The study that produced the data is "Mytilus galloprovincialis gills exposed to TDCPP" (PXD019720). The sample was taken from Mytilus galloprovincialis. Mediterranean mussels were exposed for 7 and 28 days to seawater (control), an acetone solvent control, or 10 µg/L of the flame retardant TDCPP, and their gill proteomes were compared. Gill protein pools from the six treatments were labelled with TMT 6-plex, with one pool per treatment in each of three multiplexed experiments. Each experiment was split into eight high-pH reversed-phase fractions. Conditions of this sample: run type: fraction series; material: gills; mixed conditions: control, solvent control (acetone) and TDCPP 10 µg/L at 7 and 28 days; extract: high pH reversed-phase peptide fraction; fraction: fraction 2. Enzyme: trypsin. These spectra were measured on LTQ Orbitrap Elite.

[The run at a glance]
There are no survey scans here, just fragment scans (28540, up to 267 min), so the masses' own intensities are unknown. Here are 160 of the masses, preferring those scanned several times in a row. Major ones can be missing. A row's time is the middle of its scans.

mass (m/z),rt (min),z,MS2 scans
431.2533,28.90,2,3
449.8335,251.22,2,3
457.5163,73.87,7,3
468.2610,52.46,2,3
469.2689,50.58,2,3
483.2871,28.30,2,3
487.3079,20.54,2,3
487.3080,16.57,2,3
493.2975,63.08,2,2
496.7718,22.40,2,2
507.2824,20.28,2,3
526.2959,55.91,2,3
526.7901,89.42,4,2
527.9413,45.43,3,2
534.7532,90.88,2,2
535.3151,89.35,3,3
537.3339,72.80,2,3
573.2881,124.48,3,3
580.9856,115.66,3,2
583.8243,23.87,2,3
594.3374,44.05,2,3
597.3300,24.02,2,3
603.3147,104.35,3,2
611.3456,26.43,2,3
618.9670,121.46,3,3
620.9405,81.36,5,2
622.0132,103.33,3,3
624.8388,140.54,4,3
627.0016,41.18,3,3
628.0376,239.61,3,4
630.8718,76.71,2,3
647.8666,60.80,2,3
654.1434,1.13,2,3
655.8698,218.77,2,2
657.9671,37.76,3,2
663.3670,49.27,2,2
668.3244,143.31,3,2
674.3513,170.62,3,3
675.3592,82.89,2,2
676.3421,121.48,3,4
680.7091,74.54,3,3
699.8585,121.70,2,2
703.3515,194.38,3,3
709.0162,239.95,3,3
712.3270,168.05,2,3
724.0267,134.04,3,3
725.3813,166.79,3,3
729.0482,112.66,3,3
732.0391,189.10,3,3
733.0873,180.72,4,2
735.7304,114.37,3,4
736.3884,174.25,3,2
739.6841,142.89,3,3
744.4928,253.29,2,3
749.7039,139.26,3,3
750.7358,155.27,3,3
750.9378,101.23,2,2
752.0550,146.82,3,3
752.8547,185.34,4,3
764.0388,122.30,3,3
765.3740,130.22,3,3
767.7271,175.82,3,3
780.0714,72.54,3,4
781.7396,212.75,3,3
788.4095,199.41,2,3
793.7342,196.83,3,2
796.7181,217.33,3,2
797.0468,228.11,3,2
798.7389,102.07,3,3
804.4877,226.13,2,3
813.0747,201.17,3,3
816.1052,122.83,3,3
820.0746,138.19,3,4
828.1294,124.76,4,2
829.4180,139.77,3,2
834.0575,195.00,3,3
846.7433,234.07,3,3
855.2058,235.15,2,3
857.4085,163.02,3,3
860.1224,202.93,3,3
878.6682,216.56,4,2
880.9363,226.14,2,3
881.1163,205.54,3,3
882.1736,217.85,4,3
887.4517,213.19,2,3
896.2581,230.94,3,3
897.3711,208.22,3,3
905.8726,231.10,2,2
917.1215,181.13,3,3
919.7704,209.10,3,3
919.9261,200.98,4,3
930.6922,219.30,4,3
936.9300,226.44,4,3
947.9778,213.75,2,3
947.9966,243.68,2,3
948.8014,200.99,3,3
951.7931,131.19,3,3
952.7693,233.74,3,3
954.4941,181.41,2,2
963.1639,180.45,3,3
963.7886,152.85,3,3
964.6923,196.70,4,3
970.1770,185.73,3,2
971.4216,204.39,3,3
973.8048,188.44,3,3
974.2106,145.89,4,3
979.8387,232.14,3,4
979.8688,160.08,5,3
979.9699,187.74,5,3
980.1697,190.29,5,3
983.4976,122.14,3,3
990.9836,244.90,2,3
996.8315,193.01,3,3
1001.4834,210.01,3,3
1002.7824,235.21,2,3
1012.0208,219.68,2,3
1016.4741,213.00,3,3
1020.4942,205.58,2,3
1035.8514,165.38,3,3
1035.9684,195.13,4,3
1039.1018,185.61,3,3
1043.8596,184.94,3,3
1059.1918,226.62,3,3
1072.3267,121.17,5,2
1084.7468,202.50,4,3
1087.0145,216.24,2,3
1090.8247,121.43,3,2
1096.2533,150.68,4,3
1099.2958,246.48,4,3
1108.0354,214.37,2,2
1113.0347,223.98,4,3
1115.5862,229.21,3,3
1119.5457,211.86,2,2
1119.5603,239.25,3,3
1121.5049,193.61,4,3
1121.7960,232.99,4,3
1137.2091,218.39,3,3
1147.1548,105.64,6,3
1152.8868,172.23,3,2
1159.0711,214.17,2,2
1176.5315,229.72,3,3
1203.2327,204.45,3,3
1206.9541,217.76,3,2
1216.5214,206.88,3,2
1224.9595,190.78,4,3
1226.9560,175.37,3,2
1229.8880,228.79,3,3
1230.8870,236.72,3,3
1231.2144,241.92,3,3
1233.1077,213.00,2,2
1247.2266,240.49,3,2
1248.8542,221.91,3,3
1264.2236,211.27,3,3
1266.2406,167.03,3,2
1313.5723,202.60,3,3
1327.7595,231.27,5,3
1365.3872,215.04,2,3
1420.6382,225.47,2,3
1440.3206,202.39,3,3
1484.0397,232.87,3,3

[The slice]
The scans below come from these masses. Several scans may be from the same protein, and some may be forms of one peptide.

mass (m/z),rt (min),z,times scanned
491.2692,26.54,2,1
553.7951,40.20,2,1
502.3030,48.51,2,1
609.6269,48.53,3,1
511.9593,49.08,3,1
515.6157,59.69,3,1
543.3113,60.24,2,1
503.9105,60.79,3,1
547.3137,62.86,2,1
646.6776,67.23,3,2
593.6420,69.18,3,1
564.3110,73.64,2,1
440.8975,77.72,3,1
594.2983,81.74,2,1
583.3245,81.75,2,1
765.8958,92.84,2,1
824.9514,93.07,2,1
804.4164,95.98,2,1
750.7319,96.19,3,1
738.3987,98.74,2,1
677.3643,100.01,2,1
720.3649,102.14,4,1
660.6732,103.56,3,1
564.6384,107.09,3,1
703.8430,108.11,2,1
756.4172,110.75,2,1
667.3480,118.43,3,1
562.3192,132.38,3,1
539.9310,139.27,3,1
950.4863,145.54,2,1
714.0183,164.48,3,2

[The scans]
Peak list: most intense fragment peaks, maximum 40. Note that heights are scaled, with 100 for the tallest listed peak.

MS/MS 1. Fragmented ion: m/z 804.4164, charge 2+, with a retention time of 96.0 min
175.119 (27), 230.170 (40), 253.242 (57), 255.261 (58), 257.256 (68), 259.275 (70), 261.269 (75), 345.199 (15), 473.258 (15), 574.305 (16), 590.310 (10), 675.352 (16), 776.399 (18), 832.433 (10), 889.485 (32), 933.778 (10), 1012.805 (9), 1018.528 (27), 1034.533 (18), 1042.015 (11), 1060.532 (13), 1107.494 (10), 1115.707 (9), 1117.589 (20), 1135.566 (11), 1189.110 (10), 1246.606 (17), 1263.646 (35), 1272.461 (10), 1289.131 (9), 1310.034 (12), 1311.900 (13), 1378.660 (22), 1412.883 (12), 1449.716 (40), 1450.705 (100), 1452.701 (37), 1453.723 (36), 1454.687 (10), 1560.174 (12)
Peptide candidates: {"[TMT6plex]-DQTTTLEVNMAR": 0.99}
Protein: Prefoldin subunit 3 (MGAL_10B048039, A0A8B6GC26)
Assignments: 175.119 is y1, 590.310 is y5, 832.433 is y7, 1034.533 is y9, 1135.566 is y10, 1263.646 is y11, 345.199 is b1, 473.258 is b2, 574.305 is b3, 675.352 is b4, 776.399 is b5, 889.485 is b6, 1018.528 is b7, 1117.589 is b8, 1246.606 is y11-NH3, 230.170 is whole tag

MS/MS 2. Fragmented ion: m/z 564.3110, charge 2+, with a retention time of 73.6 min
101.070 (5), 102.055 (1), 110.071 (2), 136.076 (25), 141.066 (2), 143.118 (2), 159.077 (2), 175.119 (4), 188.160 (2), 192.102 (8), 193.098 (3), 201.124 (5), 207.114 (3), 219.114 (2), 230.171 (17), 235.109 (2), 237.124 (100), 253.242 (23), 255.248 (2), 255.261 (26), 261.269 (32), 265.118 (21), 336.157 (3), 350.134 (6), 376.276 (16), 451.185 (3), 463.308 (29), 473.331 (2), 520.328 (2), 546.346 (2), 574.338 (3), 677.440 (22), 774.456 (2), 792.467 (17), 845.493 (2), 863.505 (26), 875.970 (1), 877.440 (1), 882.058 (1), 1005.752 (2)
Peptide candidates: {"TYADLTSK[TMT6plex]": 0.98}
Protein: Uncharacterized protein (MGAL_10B041703, A0A8B6CAV2)
Assignments: 376.276 is y1, 463.308 is y2, 677.440 is y4, 792.467 is y5, 863.505 is y6, 265.118 is b2, 336.157 is b3, 451.185 is b4, 546.346 is y3-H2O, 774.456 is y5-H2O, 845.493 is y6-H2O, 237.124 is a2, 207.114 is internal YA-CO, 235.109 is internal YA, 350.134 is internal YAD, 136.076 is immonium Y, 230.171 is whole tag

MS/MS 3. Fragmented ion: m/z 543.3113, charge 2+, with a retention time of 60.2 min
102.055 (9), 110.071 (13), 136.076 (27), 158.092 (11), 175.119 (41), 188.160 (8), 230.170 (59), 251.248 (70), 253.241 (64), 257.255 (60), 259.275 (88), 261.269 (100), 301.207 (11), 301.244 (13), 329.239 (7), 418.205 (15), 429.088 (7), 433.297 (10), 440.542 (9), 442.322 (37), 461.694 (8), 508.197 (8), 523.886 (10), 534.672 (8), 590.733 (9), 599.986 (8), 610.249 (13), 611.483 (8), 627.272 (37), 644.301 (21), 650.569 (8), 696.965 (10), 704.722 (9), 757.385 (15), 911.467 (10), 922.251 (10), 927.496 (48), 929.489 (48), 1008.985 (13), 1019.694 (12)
Peptide candidates: {"[TMT6plex]-VLPENER": 0.90}
Protein: Enkurin domain-containing protein (MGAL_10B020047, A0A8B6CEM6)
Assignments: 175.119 is y1, 418.205 is y3, 644.301 is y5, 757.385 is y6, 329.239 is b1, 442.322 is b2, 158.092 is y1-NH3, 627.272 is y5-NH3, 301.244 is a1, 102.055 is immonium E, 230.170 is whole tag

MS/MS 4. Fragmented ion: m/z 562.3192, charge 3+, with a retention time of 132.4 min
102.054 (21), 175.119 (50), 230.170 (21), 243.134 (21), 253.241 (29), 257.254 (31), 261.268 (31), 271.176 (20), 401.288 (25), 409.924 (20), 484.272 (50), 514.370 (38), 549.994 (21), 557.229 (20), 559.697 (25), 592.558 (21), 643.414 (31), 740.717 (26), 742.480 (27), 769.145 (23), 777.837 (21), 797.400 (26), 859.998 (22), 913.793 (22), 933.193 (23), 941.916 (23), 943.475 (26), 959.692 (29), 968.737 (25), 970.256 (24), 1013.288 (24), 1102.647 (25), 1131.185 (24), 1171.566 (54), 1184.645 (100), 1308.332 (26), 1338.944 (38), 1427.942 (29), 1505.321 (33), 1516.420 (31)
Peptide candidates: {"[TMT6plex]-RDPSEEVEILLR": 0.99}
Protein: Ribosomal protein S6 kinase (MGAL_10B027742, A0A8B6C8G8)
Assignments: 175.119 is y1, 401.288 is y3, 514.370 is y4, 643.414 is y5, 742.480 is y6, 1184.645 is y10, 943.475 is b6, 1171.566 is b8, 271.176 is y2-NH3, 484.272 is b2-NH3, 797.400 is b5-NH3, 102.054 is immonium E, 230.170 is whole tag

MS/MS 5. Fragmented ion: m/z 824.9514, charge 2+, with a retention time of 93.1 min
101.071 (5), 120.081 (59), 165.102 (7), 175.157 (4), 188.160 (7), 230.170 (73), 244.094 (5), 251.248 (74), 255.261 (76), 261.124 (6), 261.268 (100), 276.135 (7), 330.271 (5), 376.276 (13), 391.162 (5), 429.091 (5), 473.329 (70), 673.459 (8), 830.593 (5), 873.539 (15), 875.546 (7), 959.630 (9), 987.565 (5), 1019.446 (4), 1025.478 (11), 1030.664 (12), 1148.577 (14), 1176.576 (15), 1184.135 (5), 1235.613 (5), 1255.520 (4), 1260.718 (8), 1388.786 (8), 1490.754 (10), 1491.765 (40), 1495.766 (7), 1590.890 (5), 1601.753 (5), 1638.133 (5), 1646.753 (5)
Peptide candidates: {"[Acetyl]-AFQDDAEK[TMT6plex]PK[TMT6plex]": 0.99}
Protein: Adenylate kinase (MGAL_10B025828, A0A8B6CT20)
Assignments: 376.276 is y1, 473.329 is y2, 830.593 is y3, 959.630 is y4, 1030.664 is y5, 1260.718 is y7, 1388.786 is y8, 261.124 is b2, 1176.576 is b8, 1148.577 is a8, 391.162 is internal FQD, 101.071 is immonium Q, 120.081 is immonium F, 230.170 is whole tag

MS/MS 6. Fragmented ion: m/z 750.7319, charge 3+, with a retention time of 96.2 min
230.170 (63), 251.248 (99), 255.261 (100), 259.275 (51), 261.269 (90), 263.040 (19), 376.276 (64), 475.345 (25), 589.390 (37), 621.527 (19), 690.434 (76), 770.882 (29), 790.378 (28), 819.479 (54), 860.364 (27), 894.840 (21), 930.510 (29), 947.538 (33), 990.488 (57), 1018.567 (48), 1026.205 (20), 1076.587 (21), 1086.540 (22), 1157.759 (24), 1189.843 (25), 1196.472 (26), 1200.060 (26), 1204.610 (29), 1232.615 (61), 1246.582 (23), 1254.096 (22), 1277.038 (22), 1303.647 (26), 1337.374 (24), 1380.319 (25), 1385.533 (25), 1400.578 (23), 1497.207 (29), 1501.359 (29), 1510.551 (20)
Peptide candidates: {"[TMT6plex]-RC[Carbamidomethyl]EDSLLEAQETNVK[TMT6plex]": 0.99}
Protein: Uncharacterized protein (MGAL_10B005399, A0A8B6FD06)
Assignments: 376.276 is y1, 475.345 is y2, 589.390 is y3, 690.434 is y4, 819.479 is y5, 947.538 is y6, 1018.567 is y7, 790.378 is b4, 990.488 is b6, 1232.615 is b8, 1303.647 is b9, 930.510 is y6-NH3, 1086.540 is b7-NH3, 230.170 is whole tag

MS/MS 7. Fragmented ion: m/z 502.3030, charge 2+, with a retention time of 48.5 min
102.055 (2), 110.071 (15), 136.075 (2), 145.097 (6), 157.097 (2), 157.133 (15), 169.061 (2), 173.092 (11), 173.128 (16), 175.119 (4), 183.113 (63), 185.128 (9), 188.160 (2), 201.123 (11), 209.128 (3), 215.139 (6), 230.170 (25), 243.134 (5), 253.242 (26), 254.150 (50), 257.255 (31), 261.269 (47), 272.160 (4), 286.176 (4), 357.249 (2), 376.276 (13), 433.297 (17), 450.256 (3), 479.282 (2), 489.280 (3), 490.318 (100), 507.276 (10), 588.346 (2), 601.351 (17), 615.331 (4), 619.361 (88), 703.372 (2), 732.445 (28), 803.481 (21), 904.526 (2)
Peptide candidates: {"VTALEGGK[TMT6plex]": 0.99}
Protein: Elongation factor 1-delta (MGAL_10B031759, A0A8B6E013)
Assignments: 376.276 is y1, 433.297 is y2, 490.318 is y3, 619.361 is y4, 732.445 is y5, 803.481 is y6, 904.526 is y7, 201.123 is b2, 272.160 is b3, 601.351 is y4-H2O, 183.113 is b2-H2O, 254.150 is b3-H2O, 173.128 is a2, 145.097 is internal TA-CO, 157.133 is internal AL-CO, 173.092 is internal TA, 185.128 is internal AL, 215.139 is internal LE-CO, 243.134 is internal LE, 286.176 is internal TAL, 102.055 is immonium E, 230.170 is whole tag

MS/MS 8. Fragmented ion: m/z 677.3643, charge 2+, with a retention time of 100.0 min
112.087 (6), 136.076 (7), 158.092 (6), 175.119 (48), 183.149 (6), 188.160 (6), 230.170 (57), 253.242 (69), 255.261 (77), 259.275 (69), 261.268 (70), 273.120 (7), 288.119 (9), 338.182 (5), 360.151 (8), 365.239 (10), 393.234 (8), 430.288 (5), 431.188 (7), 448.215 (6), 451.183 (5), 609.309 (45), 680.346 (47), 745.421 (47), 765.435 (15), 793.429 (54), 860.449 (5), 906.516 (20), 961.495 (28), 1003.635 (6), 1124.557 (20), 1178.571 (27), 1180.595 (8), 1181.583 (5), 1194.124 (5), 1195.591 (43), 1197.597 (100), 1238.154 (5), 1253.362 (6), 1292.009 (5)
Peptide candidates: {"[TMT6plex]-YTDAIIASDR": 0.99}
Protein: Uncharacterized protein (MGAL_10B005399, A0A8B6FD06)
Assignments: 175.119 is y1, 448.215 is y4, 745.421 is y7, 860.449 is y8, 961.495 is y9, 393.234 is b1, 609.309 is b3, 680.346 is b4, 793.429 is b5, 906.516 is b6, 158.092 is y1-NH3, 273.120 is y2-NH3, 360.151 is y3-NH3, 431.188 is y4-NH3, 365.239 is a1, 765.435 is a5, 288.119 is internal TDA, 112.087 is immonium R-NH3, 136.076 is immonium Y, 230.170 is whole tag

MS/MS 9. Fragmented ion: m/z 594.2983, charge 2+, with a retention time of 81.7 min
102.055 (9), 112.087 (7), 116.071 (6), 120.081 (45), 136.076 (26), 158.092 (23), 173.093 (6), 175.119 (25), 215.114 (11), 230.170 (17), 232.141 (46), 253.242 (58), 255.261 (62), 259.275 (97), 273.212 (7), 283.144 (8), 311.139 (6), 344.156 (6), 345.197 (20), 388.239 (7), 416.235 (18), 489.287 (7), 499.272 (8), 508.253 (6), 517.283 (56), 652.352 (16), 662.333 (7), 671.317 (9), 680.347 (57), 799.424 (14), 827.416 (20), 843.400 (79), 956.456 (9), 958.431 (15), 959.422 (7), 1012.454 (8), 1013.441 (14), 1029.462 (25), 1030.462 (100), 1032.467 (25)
Peptide candidates: {"[TMT6plex]-DATYFEGR": 0.99}
Protein: Phenylalanyl-tRNA synthetase beta chain (MGAL_10B012203, A0A8B6DZJ3)
Assignments: 175.119 is y1, 232.141 is y2, 508.253 is y4, 671.317 is y5, 843.400 is y7, 345.197 is b1, 416.235 is b2, 517.283 is b3, 680.347 is b4, 827.416 is b5, 956.456 is b6, 158.092 is y1-NH3, 215.114 is y2-NH3, 344.156 is y3-NH3, 499.272 is b3-H2O, 662.333 is b4-H2O, 388.239 is a2, 489.287 is a3, 652.352 is a4, 799.424 is a5, 173.093 is internal AT, 283.144 is internal YF-CO, 311.139 is internal YF, 102.055 is immonium E, 112.087 is immonium R-NH3, 120.081 is immonium F, 136.076 is immonium Y, 230.170 is whole tag

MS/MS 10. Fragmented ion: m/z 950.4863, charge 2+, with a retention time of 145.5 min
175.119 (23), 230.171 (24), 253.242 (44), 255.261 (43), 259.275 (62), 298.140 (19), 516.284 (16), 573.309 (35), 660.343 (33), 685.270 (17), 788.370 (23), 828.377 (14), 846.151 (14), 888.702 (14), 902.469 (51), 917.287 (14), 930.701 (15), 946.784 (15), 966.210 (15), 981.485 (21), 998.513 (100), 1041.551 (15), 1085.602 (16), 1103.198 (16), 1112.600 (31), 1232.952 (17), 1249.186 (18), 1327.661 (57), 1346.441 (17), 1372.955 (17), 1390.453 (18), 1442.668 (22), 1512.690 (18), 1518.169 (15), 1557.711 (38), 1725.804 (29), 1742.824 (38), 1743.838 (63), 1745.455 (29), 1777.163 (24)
Peptide candidates: {"[TMT6plex]-IDDSLEPLPAEVC[Carbamidomethyl]GR": 0.99}
Protein: UDP-N-acetylglucosamine diphosphorylase (MGAL_10B049153, A0A8B6DNN5)
Assignments: 175.119 is y1, 788.370 is y7, 998.513 is y9, 1327.661 is y12, 1442.668 is y13, 1557.711 is y14, 573.309 is b3, 660.343 is b4, 902.469 is b6, 1112.600 is b8, 981.485 is y9-NH3, 298.140 is internal PAE, 230.171 is whole tag

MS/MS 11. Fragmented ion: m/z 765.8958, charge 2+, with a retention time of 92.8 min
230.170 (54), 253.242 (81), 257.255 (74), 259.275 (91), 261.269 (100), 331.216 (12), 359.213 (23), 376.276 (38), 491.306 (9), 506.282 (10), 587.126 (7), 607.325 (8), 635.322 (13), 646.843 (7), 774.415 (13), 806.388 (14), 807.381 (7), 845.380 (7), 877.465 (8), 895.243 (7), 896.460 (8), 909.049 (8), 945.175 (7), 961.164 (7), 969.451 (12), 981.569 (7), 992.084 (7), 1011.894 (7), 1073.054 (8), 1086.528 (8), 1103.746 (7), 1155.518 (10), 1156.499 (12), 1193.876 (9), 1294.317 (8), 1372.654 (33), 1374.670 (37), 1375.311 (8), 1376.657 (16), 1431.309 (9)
Peptide candidates: {"[TMT6plex]-EFEGNYADK[TMT6plex]": 0.90}
Protein: Uncharacterized protein (MGAL_10B059461, A0A8B6FJG2)
Assignments: 376.276 is y1, 491.306 is y2, 896.460 is y6, 359.213 is b1, 506.282 is b2, 635.322 is b3, 806.388 is b5, 969.451 is b6, 1155.518 is b8, 331.216 is a1, 607.325 is a3, 230.170 is whole tag

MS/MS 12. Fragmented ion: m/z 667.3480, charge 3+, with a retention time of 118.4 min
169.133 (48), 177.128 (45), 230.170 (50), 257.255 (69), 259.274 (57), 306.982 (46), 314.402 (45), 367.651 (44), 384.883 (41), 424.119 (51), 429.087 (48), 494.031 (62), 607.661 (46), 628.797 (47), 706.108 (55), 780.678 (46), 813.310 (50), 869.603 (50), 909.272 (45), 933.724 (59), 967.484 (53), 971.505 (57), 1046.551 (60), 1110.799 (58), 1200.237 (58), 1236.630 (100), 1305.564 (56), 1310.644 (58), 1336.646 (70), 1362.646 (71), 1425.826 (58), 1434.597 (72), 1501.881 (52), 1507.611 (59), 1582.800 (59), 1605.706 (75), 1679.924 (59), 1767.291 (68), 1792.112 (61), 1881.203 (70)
Peptide candidates: no reliable match

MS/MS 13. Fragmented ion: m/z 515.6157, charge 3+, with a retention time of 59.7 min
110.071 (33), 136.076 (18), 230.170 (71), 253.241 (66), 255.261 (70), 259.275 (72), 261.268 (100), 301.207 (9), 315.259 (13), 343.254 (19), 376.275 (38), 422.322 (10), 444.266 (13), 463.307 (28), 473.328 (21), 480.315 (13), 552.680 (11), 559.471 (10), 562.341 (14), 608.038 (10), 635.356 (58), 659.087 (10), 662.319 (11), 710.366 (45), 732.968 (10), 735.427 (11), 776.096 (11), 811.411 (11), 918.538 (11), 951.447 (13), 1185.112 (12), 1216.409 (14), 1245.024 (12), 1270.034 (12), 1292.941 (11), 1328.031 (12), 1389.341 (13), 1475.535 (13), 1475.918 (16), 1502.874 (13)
Peptide candidates: {"[TMT6plex]-LHDDTVGDSK[TMT6plex]": 0.95}
Protein: Major facilitator superfamily (MFS) profile domain-containing protein (MGAL_10B029002, A0A8B6G4L0)
Assignments: 376.275 is y1, 463.307 is y2, 635.356 is y4, 343.254 is b1, 480.315 is b2, 710.366 is b4, 811.411 is b5, 315.259 is a1, 110.071 is immonium H, 230.170 is whole tag

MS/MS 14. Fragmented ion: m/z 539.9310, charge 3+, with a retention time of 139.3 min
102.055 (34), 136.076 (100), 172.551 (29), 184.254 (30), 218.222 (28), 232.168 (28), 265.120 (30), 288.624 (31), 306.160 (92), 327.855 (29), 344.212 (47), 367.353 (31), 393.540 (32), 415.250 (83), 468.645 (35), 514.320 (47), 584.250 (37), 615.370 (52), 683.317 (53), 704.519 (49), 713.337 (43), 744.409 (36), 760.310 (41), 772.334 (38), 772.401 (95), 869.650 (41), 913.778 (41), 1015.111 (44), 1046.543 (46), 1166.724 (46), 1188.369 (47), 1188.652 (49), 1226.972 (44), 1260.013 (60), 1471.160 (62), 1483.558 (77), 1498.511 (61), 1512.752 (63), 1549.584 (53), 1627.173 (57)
Peptide candidates: {"[TMT6plex]-NAVEEYVYDMR": 0.99}
Protein: Heat shock 70kDa protein 4 (MGAL_10B001456, A0A8B6HQH7)
Assignments: 306.160 is y2, 584.250 is y4, 683.317 is y5, 344.212 is b1, 415.250 is b2, 514.320 is b3, 772.401 is b5, 744.409 is a5, 102.055 is immonium E, 136.076 is immonium Y

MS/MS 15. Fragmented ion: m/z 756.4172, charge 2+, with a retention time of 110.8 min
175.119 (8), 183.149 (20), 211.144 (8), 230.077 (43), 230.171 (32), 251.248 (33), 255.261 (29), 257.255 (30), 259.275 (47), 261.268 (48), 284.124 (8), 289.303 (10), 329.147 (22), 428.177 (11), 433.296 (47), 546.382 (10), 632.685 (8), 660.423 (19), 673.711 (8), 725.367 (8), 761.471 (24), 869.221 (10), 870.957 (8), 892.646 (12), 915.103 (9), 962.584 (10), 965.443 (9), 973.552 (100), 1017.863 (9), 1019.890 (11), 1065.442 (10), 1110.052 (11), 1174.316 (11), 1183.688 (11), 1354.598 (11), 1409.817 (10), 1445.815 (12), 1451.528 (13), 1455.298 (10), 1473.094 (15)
Peptide candidates: {"NDVPIPDTNIGK[TMT6plex]": 0.99}
Protein: Heat shock 70kDa protein 4 (MGAL_10B001456, A0A8B6HQH7)
Assignments: 433.296 is y2, 546.382 is y3, 660.423 is y4, 761.471 is y5, 973.552 is y7, 1183.688 is y9, 230.077 is b2, 329.147 is b3, 428.177 is internal PDTN, 230.171 is whole tag

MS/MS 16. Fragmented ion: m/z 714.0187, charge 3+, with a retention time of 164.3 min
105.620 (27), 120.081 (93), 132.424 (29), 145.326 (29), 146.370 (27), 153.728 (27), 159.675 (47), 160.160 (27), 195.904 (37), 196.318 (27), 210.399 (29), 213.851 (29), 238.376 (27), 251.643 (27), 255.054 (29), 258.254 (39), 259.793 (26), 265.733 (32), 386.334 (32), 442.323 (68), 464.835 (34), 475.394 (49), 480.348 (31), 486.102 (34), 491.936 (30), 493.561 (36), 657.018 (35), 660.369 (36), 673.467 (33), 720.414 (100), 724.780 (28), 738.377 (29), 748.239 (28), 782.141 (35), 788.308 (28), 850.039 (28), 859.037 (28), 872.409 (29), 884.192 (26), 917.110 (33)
Peptide candidates: {"[TMT6plex]-VLYDFDGDPDNGELSVR": 0.60}
Protein: SH3 domain-containing protein (MGAL_10B041234, A0A8B6BQW6), if the peptide is right
Assignments: 660.369 is y6, 442.323 is b2, 720.414 is b4, 872.409 is y8-NH3, 120.081 is immonium F

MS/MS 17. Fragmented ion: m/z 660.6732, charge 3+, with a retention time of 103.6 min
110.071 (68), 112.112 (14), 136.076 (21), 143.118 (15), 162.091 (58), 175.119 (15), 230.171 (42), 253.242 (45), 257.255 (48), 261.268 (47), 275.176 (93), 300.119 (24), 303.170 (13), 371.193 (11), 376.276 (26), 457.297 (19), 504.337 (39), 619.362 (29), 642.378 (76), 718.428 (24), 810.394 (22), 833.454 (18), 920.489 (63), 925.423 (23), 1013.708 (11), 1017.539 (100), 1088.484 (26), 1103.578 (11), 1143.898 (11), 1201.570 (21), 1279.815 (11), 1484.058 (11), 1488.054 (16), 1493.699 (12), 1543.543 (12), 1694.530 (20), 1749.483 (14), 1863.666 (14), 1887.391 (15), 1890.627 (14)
Peptide candidates: {"[TMT6plex]-VQQGHIYDLYTEER": 0.99}
Protein: Uncharacterized protein (MGAL_10B013056, A0A8B6E0Q8)
Assignments: 175.119 is y1, 810.394 is y6, 925.423 is y7, 1088.484 is y8, 1201.570 is y9, 457.297 is b2, 642.378 is b4, 110.071 is immonium H, 136.076 is immonium Y, 230.171 is whole tag

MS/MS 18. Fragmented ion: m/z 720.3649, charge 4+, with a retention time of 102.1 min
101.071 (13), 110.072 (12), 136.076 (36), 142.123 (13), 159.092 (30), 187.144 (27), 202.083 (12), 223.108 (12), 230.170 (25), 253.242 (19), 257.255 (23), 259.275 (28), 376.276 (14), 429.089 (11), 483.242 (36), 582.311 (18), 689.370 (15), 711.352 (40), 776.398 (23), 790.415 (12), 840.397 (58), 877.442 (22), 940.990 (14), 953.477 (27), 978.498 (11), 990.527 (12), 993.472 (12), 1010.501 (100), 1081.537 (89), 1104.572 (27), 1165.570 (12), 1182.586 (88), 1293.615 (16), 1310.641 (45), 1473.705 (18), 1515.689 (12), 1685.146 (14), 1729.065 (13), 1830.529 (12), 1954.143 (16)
Peptide candidates: {"ITSTDK[TMT6plex]DTLNSYQTAGLEEVGHNR": 0.90}
Protein: UDP-N-acetylglucosamine diphosphorylase (MGAL_10B049153, A0A8B6DNN5)
Assignments: 483.242 is y4, 582.311 is y5, 711.352 is y6, 840.397 is y7, 953.477 is y8, 1010.501 is y9, 1081.537 is y10, 1182.586 is y11, 1310.641 is y12, 1473.705 is y13, 990.527 is b7, 993.472 is y9-NH3, 1293.615 is y12-NH3, 187.144 is a2, 202.083 is internal NS, 689.370 is internal TDK[TMT6plex]D, 101.071 is immonium Q, 110.072 is immonium H, 136.076 is immonium Y, 230.170 is whole tag

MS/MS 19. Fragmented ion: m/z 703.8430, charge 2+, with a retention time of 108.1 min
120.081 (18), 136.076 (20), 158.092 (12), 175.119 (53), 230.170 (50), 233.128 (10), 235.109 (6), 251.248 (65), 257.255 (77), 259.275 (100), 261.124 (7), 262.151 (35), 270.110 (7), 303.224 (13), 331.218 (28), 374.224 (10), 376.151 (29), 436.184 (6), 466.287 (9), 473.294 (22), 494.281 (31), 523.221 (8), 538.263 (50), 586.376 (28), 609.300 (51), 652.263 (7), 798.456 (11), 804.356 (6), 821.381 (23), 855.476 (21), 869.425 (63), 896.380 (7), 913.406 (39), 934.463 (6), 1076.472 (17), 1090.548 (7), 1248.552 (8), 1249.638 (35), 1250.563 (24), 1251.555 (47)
Peptide candidates: {"[TMT6plex]-TYPYDFESR": 0.99}
Protein: Uncharacterized protein (MGAL_10B005399, A0A8B6FD06)
Assignments: 175.119 is y1, 262.151 is y2, 538.263 is y4, 913.406 is y7, 1076.472 is y8, 331.218 is b1, 494.281 is b2, 869.425 is b5, 158.092 is y1-NH3, 261.124 is y4-NH3 2+, 896.380 is y7-NH3, 303.224 is a1, 466.287 is a2, 376.151 is internal PYD, 523.221 is internal PYDF, 652.263 is internal PYDFE, 120.081 is immonium F, 136.076 is immonium Y, 230.170 is whole tag

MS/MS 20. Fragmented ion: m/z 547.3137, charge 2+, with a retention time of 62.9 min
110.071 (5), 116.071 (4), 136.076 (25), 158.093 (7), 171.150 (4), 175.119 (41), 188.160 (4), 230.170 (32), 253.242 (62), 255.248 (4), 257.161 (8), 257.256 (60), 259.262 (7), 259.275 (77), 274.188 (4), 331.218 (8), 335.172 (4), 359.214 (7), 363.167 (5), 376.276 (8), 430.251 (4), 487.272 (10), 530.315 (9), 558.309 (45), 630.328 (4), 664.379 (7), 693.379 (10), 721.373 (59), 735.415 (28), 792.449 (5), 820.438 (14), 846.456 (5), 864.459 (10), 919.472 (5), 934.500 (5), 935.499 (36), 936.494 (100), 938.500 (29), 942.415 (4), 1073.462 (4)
Peptide candidates: {"[TMT6plex]-EAGAYVVR": 0.99}
Protein: SEC14-like protein 2 (MGAL_10B039695, A0A8B6CWH3)
Assignments: 175.119 is y1, 274.188 is y2, 664.379 is y6, 735.415 is y7, 359.214 is b1, 430.251 is b2, 487.272 is b3, 558.309 is b4, 721.373 is b5, 820.438 is b6, 158.093 is y1-NH3, 257.161 is y2-NH3, 331.218 is a1, 530.315 is a4, 693.379 is a5, 792.449 is a6, 363.167 is internal AGAY, 136.076 is immonium Y, 230.170 is whole tag

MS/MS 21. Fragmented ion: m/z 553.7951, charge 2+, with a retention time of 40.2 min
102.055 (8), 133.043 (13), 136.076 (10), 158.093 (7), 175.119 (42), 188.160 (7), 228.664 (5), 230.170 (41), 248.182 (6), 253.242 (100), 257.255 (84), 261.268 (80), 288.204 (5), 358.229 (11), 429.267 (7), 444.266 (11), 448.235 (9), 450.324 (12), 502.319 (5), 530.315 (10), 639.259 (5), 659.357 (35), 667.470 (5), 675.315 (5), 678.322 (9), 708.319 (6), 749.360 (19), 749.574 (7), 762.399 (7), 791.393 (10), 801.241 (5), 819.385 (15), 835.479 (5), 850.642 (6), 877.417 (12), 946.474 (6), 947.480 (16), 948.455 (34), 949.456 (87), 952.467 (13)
Peptide candidates: {"[TMT6plex]-QATEC[Carbamidomethyl]LR": 0.98}
Protein: Cytosolic endo-beta-N-acetylglucosaminidase (MGAL_10B015118, A0A8B6EMZ6)
Assignments: 175.119 is y1, 288.204 is y2, 448.235 is y3, 678.322 is y5, 749.360 is y6, 358.229 is b1, 429.267 is b2, 530.315 is b3, 659.357 is b4, 819.385 is b5, 158.093 is y1-NH3, 502.319 is a3, 791.393 is a5, 102.055 is immonium E, 133.043 is immonium C(cam), 230.170 is whole tag

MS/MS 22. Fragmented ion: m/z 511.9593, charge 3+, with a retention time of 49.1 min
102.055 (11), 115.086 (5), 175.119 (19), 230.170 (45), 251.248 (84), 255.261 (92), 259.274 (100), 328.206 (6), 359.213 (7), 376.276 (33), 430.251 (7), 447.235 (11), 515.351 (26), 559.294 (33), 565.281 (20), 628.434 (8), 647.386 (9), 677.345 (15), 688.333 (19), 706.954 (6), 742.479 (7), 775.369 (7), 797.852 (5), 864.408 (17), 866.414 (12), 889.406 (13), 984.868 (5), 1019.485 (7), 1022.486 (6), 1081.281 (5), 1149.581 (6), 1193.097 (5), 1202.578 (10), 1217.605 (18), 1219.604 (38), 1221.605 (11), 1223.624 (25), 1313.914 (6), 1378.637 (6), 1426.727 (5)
Peptide candidates: {"[TMT6plex]-EAEESNLRK[TMT6plex]": 0.99}
Protein: Adenylate kinase (MGAL_10B025828, A0A8B6CT20)
Assignments: 376.276 is y1, 359.213 is b1, 430.251 is b2, 559.294 is b3, 688.333 is b4, 775.369 is b5, 889.406 is b6, 515.351 is y2-NH3, 628.434 is y3-NH3, 742.479 is y4-NH3, 102.055 is immonium E, 230.170 is whole tag

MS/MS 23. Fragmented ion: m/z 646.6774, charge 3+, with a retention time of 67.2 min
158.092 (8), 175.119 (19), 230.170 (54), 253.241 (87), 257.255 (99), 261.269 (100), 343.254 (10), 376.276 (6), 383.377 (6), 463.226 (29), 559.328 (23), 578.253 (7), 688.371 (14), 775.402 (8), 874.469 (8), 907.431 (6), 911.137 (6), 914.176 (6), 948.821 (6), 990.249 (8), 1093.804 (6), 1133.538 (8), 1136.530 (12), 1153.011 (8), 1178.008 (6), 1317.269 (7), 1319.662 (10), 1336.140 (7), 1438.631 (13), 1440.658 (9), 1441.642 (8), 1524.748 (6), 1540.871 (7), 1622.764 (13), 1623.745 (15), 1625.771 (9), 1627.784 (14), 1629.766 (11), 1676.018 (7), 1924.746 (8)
Peptide candidates: {"[TMT6plex]-ITDESVK[TMT6plex]EDNSSR": 0.99}
Protein: EXPERA domain-containing protein (MGAL_10B010158, A0A8B6F5E8)
Assignments: 175.119 is y1, 463.226 is y4, 578.253 is y5, 343.254 is b1, 559.328 is b3, 688.371 is b4, 775.402 is b5, 874.469 is b6, 158.092 is y1-NH3, 230.170 is whole tag

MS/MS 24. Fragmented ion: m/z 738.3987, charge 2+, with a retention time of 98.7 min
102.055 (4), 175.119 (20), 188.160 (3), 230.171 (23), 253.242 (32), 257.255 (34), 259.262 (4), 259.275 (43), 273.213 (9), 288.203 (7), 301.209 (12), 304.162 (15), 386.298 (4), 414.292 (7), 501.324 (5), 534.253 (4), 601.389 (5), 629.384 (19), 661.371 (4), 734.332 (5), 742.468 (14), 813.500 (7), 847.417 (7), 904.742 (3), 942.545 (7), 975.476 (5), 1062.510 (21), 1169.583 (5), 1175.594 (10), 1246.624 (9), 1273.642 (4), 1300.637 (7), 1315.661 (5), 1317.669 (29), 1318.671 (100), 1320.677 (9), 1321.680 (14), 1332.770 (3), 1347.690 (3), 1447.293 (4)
Peptide candidates: {"[TMT6plex]-ALSQLAETEER": 0.99}
Protein: Sorting nexin-2 (MGAL_10B019760, A0A8B6DEG7)
Assignments: 175.119 is y1, 304.162 is y2, 534.253 is y4, 734.332 is y6, 847.417 is y7, 975.476 is y8, 1062.510 is y9, 1175.594 is y10, 301.209 is b1, 414.292 is b2, 501.324 is b3, 629.384 is b4, 742.468 is b5, 813.500 is b6, 942.545 is b7, 273.213 is a1, 386.298 is a2, 601.389 is a4, 102.055 is immonium E, 230.171 is whole tag

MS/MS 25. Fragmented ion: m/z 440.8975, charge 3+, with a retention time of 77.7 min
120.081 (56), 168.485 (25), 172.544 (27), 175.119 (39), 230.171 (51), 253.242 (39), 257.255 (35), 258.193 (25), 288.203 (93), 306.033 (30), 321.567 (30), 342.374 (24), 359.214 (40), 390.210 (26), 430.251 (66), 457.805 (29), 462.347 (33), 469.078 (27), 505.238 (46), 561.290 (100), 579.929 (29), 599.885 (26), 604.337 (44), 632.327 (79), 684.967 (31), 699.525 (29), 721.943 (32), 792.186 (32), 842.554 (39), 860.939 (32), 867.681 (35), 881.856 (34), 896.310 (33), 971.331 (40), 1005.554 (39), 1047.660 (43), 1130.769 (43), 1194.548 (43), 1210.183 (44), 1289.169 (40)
Peptide candidates: {"[TMT6plex]-EAMAAIDNTR": 0.99}
Protein: DJ-1/PfpI domain-containing protein (MGAL_10B009790, A0A8B6DHR2)
Assignments: 175.119 is y1, 390.210 is y3, 505.238 is y4, 359.214 is b1, 430.251 is b2, 561.290 is b3, 632.327 is b4, 604.337 is a4, 230.171 is whole tag

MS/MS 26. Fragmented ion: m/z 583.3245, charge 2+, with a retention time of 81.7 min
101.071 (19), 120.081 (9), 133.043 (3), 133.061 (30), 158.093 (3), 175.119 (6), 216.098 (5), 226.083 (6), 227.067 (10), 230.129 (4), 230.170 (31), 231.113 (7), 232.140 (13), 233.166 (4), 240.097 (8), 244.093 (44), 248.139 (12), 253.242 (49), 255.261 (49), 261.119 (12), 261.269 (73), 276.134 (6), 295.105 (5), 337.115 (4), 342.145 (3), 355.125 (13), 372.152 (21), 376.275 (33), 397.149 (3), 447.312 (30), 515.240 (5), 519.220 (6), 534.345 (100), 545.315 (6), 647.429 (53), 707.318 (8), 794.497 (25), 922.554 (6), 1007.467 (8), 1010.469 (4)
Peptide candidates: {"DQQFISAK[TMT6plex]": 0.99}
Protein: Radial spoke head protein 4A (MGAL_10B056313, A0A8B6FT60)
Assignments: 376.275 is y1, 447.312 is y2, 534.345 is y3, 647.429 is y4, 794.497 is y5, 922.554 is y6, 244.093 is b2, 372.152 is b3, 519.220 is b4, 226.083 is b2-H2O, 227.067 is b2-NH3, 355.125 is b3-NH3, 216.098 is a2, 248.139 is internal QF-CO, 276.134 is internal QF, 101.071 is immonium Q, 120.081 is immonium F, 230.170 is whole tag

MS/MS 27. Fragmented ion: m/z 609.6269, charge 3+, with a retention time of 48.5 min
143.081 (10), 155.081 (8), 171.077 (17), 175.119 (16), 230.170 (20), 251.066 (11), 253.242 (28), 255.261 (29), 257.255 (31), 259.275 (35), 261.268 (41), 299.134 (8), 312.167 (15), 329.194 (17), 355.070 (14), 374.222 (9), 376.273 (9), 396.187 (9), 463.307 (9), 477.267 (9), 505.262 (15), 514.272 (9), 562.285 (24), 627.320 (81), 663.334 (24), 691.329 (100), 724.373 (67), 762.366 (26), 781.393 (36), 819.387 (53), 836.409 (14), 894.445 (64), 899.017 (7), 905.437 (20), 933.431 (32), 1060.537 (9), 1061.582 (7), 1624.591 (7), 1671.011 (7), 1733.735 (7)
Peptide candidates: unidentified

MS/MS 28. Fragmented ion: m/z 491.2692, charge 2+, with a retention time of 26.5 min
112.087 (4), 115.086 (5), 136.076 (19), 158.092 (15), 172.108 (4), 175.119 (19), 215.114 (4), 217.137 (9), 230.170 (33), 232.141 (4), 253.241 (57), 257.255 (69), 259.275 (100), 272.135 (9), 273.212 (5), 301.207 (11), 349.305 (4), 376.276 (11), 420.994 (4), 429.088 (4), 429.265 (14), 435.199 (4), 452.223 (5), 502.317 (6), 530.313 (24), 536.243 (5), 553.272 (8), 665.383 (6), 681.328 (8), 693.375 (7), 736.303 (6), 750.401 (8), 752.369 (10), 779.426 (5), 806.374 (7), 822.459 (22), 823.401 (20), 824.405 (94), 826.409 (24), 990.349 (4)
Peptide candidates: {"[TMT6plex]-AQTYGGR": 0.99}
Protein: DNA helicase (MGAL_10B081820, A0A8B6G8E2)
Assignments: 175.119 is y1, 232.141 is y2, 452.223 is y4, 553.272 is y5, 681.328 is y6, 301.207 is b1, 429.265 is b2, 530.313 is b3, 693.375 is b4, 750.401 is b5, 158.092 is y1-NH3, 215.114 is y2-NH3, 272.135 is y3-NH3, 435.199 is y4-NH3, 536.243 is y5-NH3, 273.212 is a1, 502.317 is a3, 665.383 is a4, 112.087 is immonium R-NH3, 136.076 is immonium Y, 230.170 is whole tag

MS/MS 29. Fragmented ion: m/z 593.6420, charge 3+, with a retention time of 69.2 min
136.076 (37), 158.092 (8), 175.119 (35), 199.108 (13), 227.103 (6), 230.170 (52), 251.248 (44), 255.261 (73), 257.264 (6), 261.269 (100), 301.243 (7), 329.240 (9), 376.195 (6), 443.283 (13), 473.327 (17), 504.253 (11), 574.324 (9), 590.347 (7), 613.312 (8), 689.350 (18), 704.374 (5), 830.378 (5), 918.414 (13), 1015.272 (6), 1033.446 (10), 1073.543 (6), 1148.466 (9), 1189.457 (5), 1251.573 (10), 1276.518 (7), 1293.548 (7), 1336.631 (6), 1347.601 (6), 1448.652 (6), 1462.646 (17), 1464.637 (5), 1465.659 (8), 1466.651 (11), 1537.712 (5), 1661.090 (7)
Peptide candidates: {"[TMT6plex]-VNMDNDDDK[TMT6plex]VR": 0.99}
Protein: Ig-like domain-containing protein (MGAL_10B015536, A0A8B6GLX4)
Assignments: 175.119 is y1, 1336.631 is y9, 329.240 is b1, 443.283 is b2, 574.324 is b3, 689.350 is b4, 918.414 is b6, 1033.446 is b7, 1148.466 is b8, 158.092 is y1-NH3, 1073.543 is y7-NH3, 301.243 is a1, 230.170 is whole tag

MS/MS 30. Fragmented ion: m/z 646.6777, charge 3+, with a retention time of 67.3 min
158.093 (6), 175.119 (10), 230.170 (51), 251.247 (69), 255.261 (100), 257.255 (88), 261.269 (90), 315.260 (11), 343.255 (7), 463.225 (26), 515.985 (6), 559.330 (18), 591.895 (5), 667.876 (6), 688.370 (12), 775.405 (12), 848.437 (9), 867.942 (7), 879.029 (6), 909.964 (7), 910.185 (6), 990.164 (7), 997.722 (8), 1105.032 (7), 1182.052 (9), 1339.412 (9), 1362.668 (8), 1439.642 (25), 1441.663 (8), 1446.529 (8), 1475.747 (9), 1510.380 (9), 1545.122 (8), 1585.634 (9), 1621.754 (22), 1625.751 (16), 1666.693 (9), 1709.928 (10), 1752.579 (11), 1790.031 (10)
The same precursor as scan 23 and at about the same time. Shared peaks include scan 23's b1, b3, b4, b5, y1 and y4.
Peptide candidates: {"[TMT6plex]-ITDESVK[TMT6plex]EDNSSR": 0.90}
Protein: EXPERA domain-containing protein (MGAL_10B010158, A0A8B6F5E8)
Assignments: 175.119 is y1, 463.225 is y4, 343.255 is b1, 559.330 is b3, 688.370 is b4, 775.405 is b5, 158.093 is y1-NH3, 1362.668 is y10-NH3, 315.260 is a1, 230.170 is whole tag

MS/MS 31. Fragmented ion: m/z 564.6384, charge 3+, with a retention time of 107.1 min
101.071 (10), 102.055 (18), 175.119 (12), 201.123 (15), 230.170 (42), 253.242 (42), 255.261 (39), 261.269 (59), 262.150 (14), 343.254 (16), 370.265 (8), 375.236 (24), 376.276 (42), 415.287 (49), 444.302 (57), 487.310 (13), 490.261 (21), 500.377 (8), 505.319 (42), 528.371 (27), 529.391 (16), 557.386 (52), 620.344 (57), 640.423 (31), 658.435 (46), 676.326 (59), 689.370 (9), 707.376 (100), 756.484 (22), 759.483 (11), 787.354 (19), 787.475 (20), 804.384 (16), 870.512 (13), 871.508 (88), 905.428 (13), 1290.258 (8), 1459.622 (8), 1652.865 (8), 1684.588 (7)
Peptide candidates: {"[TMT6plex]-LTITETQGEDISR": 0.99}
Protein: Dynein intermediate chain 1, axonemal (MGAL_10B006669, A0A8B6GJK9)
Assignments: 175.119 is y1, 262.150 is y2, 375.236 is y3, 490.261 is y4, 676.326 is y6, 804.384 is y7, 905.428 is y8, 343.254 is b1, 444.302 is b2, 557.386 is b3, 658.435 is b4, 787.475 is b5, 787.354 is y7-NH3, 640.423 is b4-H2O, 870.512 is b6-H2O, 529.391 is a3, 759.483 is a5, 101.071 is immonium Q, 102.055 is immonium E, 230.170 is whole tag

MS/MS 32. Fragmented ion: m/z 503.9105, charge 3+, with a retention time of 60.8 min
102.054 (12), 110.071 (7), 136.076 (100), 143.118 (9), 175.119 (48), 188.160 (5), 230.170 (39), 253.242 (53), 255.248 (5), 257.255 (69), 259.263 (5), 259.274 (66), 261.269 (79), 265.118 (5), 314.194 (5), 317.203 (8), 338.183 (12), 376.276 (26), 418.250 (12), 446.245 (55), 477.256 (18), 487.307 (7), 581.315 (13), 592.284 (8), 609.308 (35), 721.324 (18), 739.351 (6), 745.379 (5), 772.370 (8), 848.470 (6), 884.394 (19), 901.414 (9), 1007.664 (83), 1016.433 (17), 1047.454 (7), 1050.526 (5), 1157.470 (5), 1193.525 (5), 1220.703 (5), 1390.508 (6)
Peptide candidates: {"[TMT6plex]-SEYYEDYRR": 0.99}
Protein: non-specific serine/threonine protein kinase (MGAL_10B038689, A0A8B6E8L2)
Assignments: 175.119 is y1, 1193.525 is y8, 317.203 is b1, 446.245 is b2, 609.308 is b3, 772.370 is b4, 901.414 is b5, 1016.433 is b6, 314.194 is y2-NH3, 477.256 is y3-NH3, 592.284 is y4-NH3, 721.324 is y5-NH3, 884.394 is y6-NH3, 1047.454 is y7-NH3, 418.250 is a2, 581.315 is a3, 102.054 is immonium E, 136.076 is immonium Y, 230.170 is whole tag

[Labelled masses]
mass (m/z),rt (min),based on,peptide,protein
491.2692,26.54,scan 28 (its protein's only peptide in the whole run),[TMT6plex]-AQTYGGR,DNA helicase (A0A8B6G8E2) (rests on one peptide)
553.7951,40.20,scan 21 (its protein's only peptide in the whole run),[TMT6plex]-QATEC[Carbamidomethyl]LR,Cytosolic endo-beta-N-acetylglucosaminidase (A0A8B6EMZ6) (rests on one peptide)
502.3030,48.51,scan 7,VTALEGGK[TMT6plex],Elongation factor 1-delta (A0A8B6E013)
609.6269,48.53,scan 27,unlabelled,-
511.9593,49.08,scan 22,[TMT6plex]-EAEESNLRK[TMT6plex],Adenylate kinase (A0A8B6CT20)
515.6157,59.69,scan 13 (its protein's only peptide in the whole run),[TMT6plex]-LHDDTVGDSK[TMT6plex],Major facilitator superfamily (MFS) profile domain-containing protein (A0A8B6G4L0) (rests on one peptide)
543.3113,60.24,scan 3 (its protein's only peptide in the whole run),[TMT6plex]-VLPENER,Enkurin domain-containing protein (A0A8B6CEM6) (rests on one peptide)
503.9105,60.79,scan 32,[TMT6plex]-SEYYEDYRR,non-specific serine/threonine protein kinase (A0A8B6E8L2)
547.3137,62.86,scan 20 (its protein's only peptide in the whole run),[TMT6plex]-EAGAYVVR,SEC14-like protein 2 (A0A8B6CWH3) (rests on one peptide)
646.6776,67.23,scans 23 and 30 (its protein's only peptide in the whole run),[TMT6plex]-ITDESVK[TMT6plex]EDNSSR,EXPERA domain-containing protein (A0A8B6F5E8) (rests on one peptide)
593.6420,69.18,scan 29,[TMT6plex]-VNMDNDDDK[TMT6plex]VR,Ig-like domain-containing protein (A0A8B6GLX4)
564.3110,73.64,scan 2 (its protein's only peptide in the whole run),TYADLTSK[TMT6plex],Uncharacterized protein (A0A8B6CAV2) (rests on one peptide)
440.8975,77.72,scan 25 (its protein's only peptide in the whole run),[TMT6plex]-EAMAAIDNTR,DJ-1/PfpI domain-containing protein (A0A8B6DHR2) (rests on one peptide)
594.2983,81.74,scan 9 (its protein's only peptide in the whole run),[TMT6plex]-DATYFEGR,Phenylalanyl-tRNA synthetase beta chain (A0A8B6DZJ3) (rests on one peptide)
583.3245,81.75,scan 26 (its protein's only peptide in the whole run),DQQFISAK[TMT6plex],Radial spoke head protein 4A (A0A8B6FT60) (rests on one peptide)
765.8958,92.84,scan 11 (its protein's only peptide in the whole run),[TMT6plex]-EFEGNYADK[TMT6plex],Uncharacterized protein (A0A8B6FJG2) (rests on one peptide)
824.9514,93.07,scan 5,[Acetyl]-AFQDDAEK[TMT6plex]PK[TMT6plex],Adenylate kinase (A0A8B6CT20)
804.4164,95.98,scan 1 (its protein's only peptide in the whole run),[TMT6plex]-DQTTTLEVNMAR,Prefoldin subunit 3 (A0A8B6GC26) (rests on one peptide)
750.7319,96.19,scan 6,[TMT6plex]-RC[Carbamidomethyl]EDSLLEAQETNVK[TMT6plex],Uncharacterized protein (A0A8B6FD06)
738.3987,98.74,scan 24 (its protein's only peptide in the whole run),[TMT6plex]-ALSQLAETEER,Sorting nexin-2 (A0A8B6DEG7) (rests on one peptide)
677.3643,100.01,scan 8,[TMT6plex]-YTDAIIASDR,Uncharacterized protein (A0A8B6FD06)
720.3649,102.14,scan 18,ITSTDK[TMT6plex]DTLNSYQTAGLEEVGHNR,UDP-N-acetylglucosamine diphosphorylase (A0A8B6DNN5)
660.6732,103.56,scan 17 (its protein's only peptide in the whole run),[TMT6plex]-VQQGHIYDLYTEER,Uncharacterized protein (A0A8B6E0Q8) (rests on one peptide)
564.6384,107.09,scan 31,[TMT6plex]-LTITETQGEDISR,"Dynein intermediate chain 1, axonemal (A0A8B6GJK9)"
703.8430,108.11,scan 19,[TMT6plex]-TYPYDFESR,Uncharacterized protein (A0A8B6FD06)
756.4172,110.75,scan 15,NDVPIPDTNIGK[TMT6plex],Heat shock 70kDa protein 4 (A0A8B6HQH7)
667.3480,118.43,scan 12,unlabelled,-
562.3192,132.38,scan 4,[TMT6plex]-RDPSEEVEILLR,Ribosomal protein S6 kinase (A0A8B6C8G8)
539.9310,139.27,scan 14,[TMT6plex]-NAVEEYVYDMR,Heat shock 70kDa protein 4 (A0A8B6HQH7)
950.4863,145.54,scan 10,[TMT6plex]-IDDSLEPLPAEVC[Carbamidomethyl]GR,UDP-N-acetylglucosamine diphosphorylase (A0A8B6DNN5)
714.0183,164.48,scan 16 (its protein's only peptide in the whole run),[TMT6plex]-VLYDFDGDPDNGELSVR (uncertain),"SH3 domain-containing protein (A0A8B6BQW6), if the peptide is right (rests on one peptide)"

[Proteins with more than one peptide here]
- Scans 5 and 22: 2 peptides of Adenylate kinase (MGAL_10B025828, A0A8B6CT20). These scans cover residues 2-11 and 633-641 of its 712 residues.
- Scans 6, 8 and 19: 3 peptides of Uncharacterized protein (MGAL_10B005399, A0A8B6FD06). These scans cover residues 57-71 and 491-509 of its 596 residues.
- Scans 10 and 18: 2 peptides of UDP-N-acetylglucosamine diphosphorylase (MGAL_10B049153, A0A8B6DNN5). These scans cover residues 63-101 of its 519 residues.
- Scans 14 and 15: 2 peptides of Heat shock 70kDa protein 4 (MGAL_10B001456, A0A8B6HQH7). These scans cover residues 450-461 and 628-638 of its 652 residues.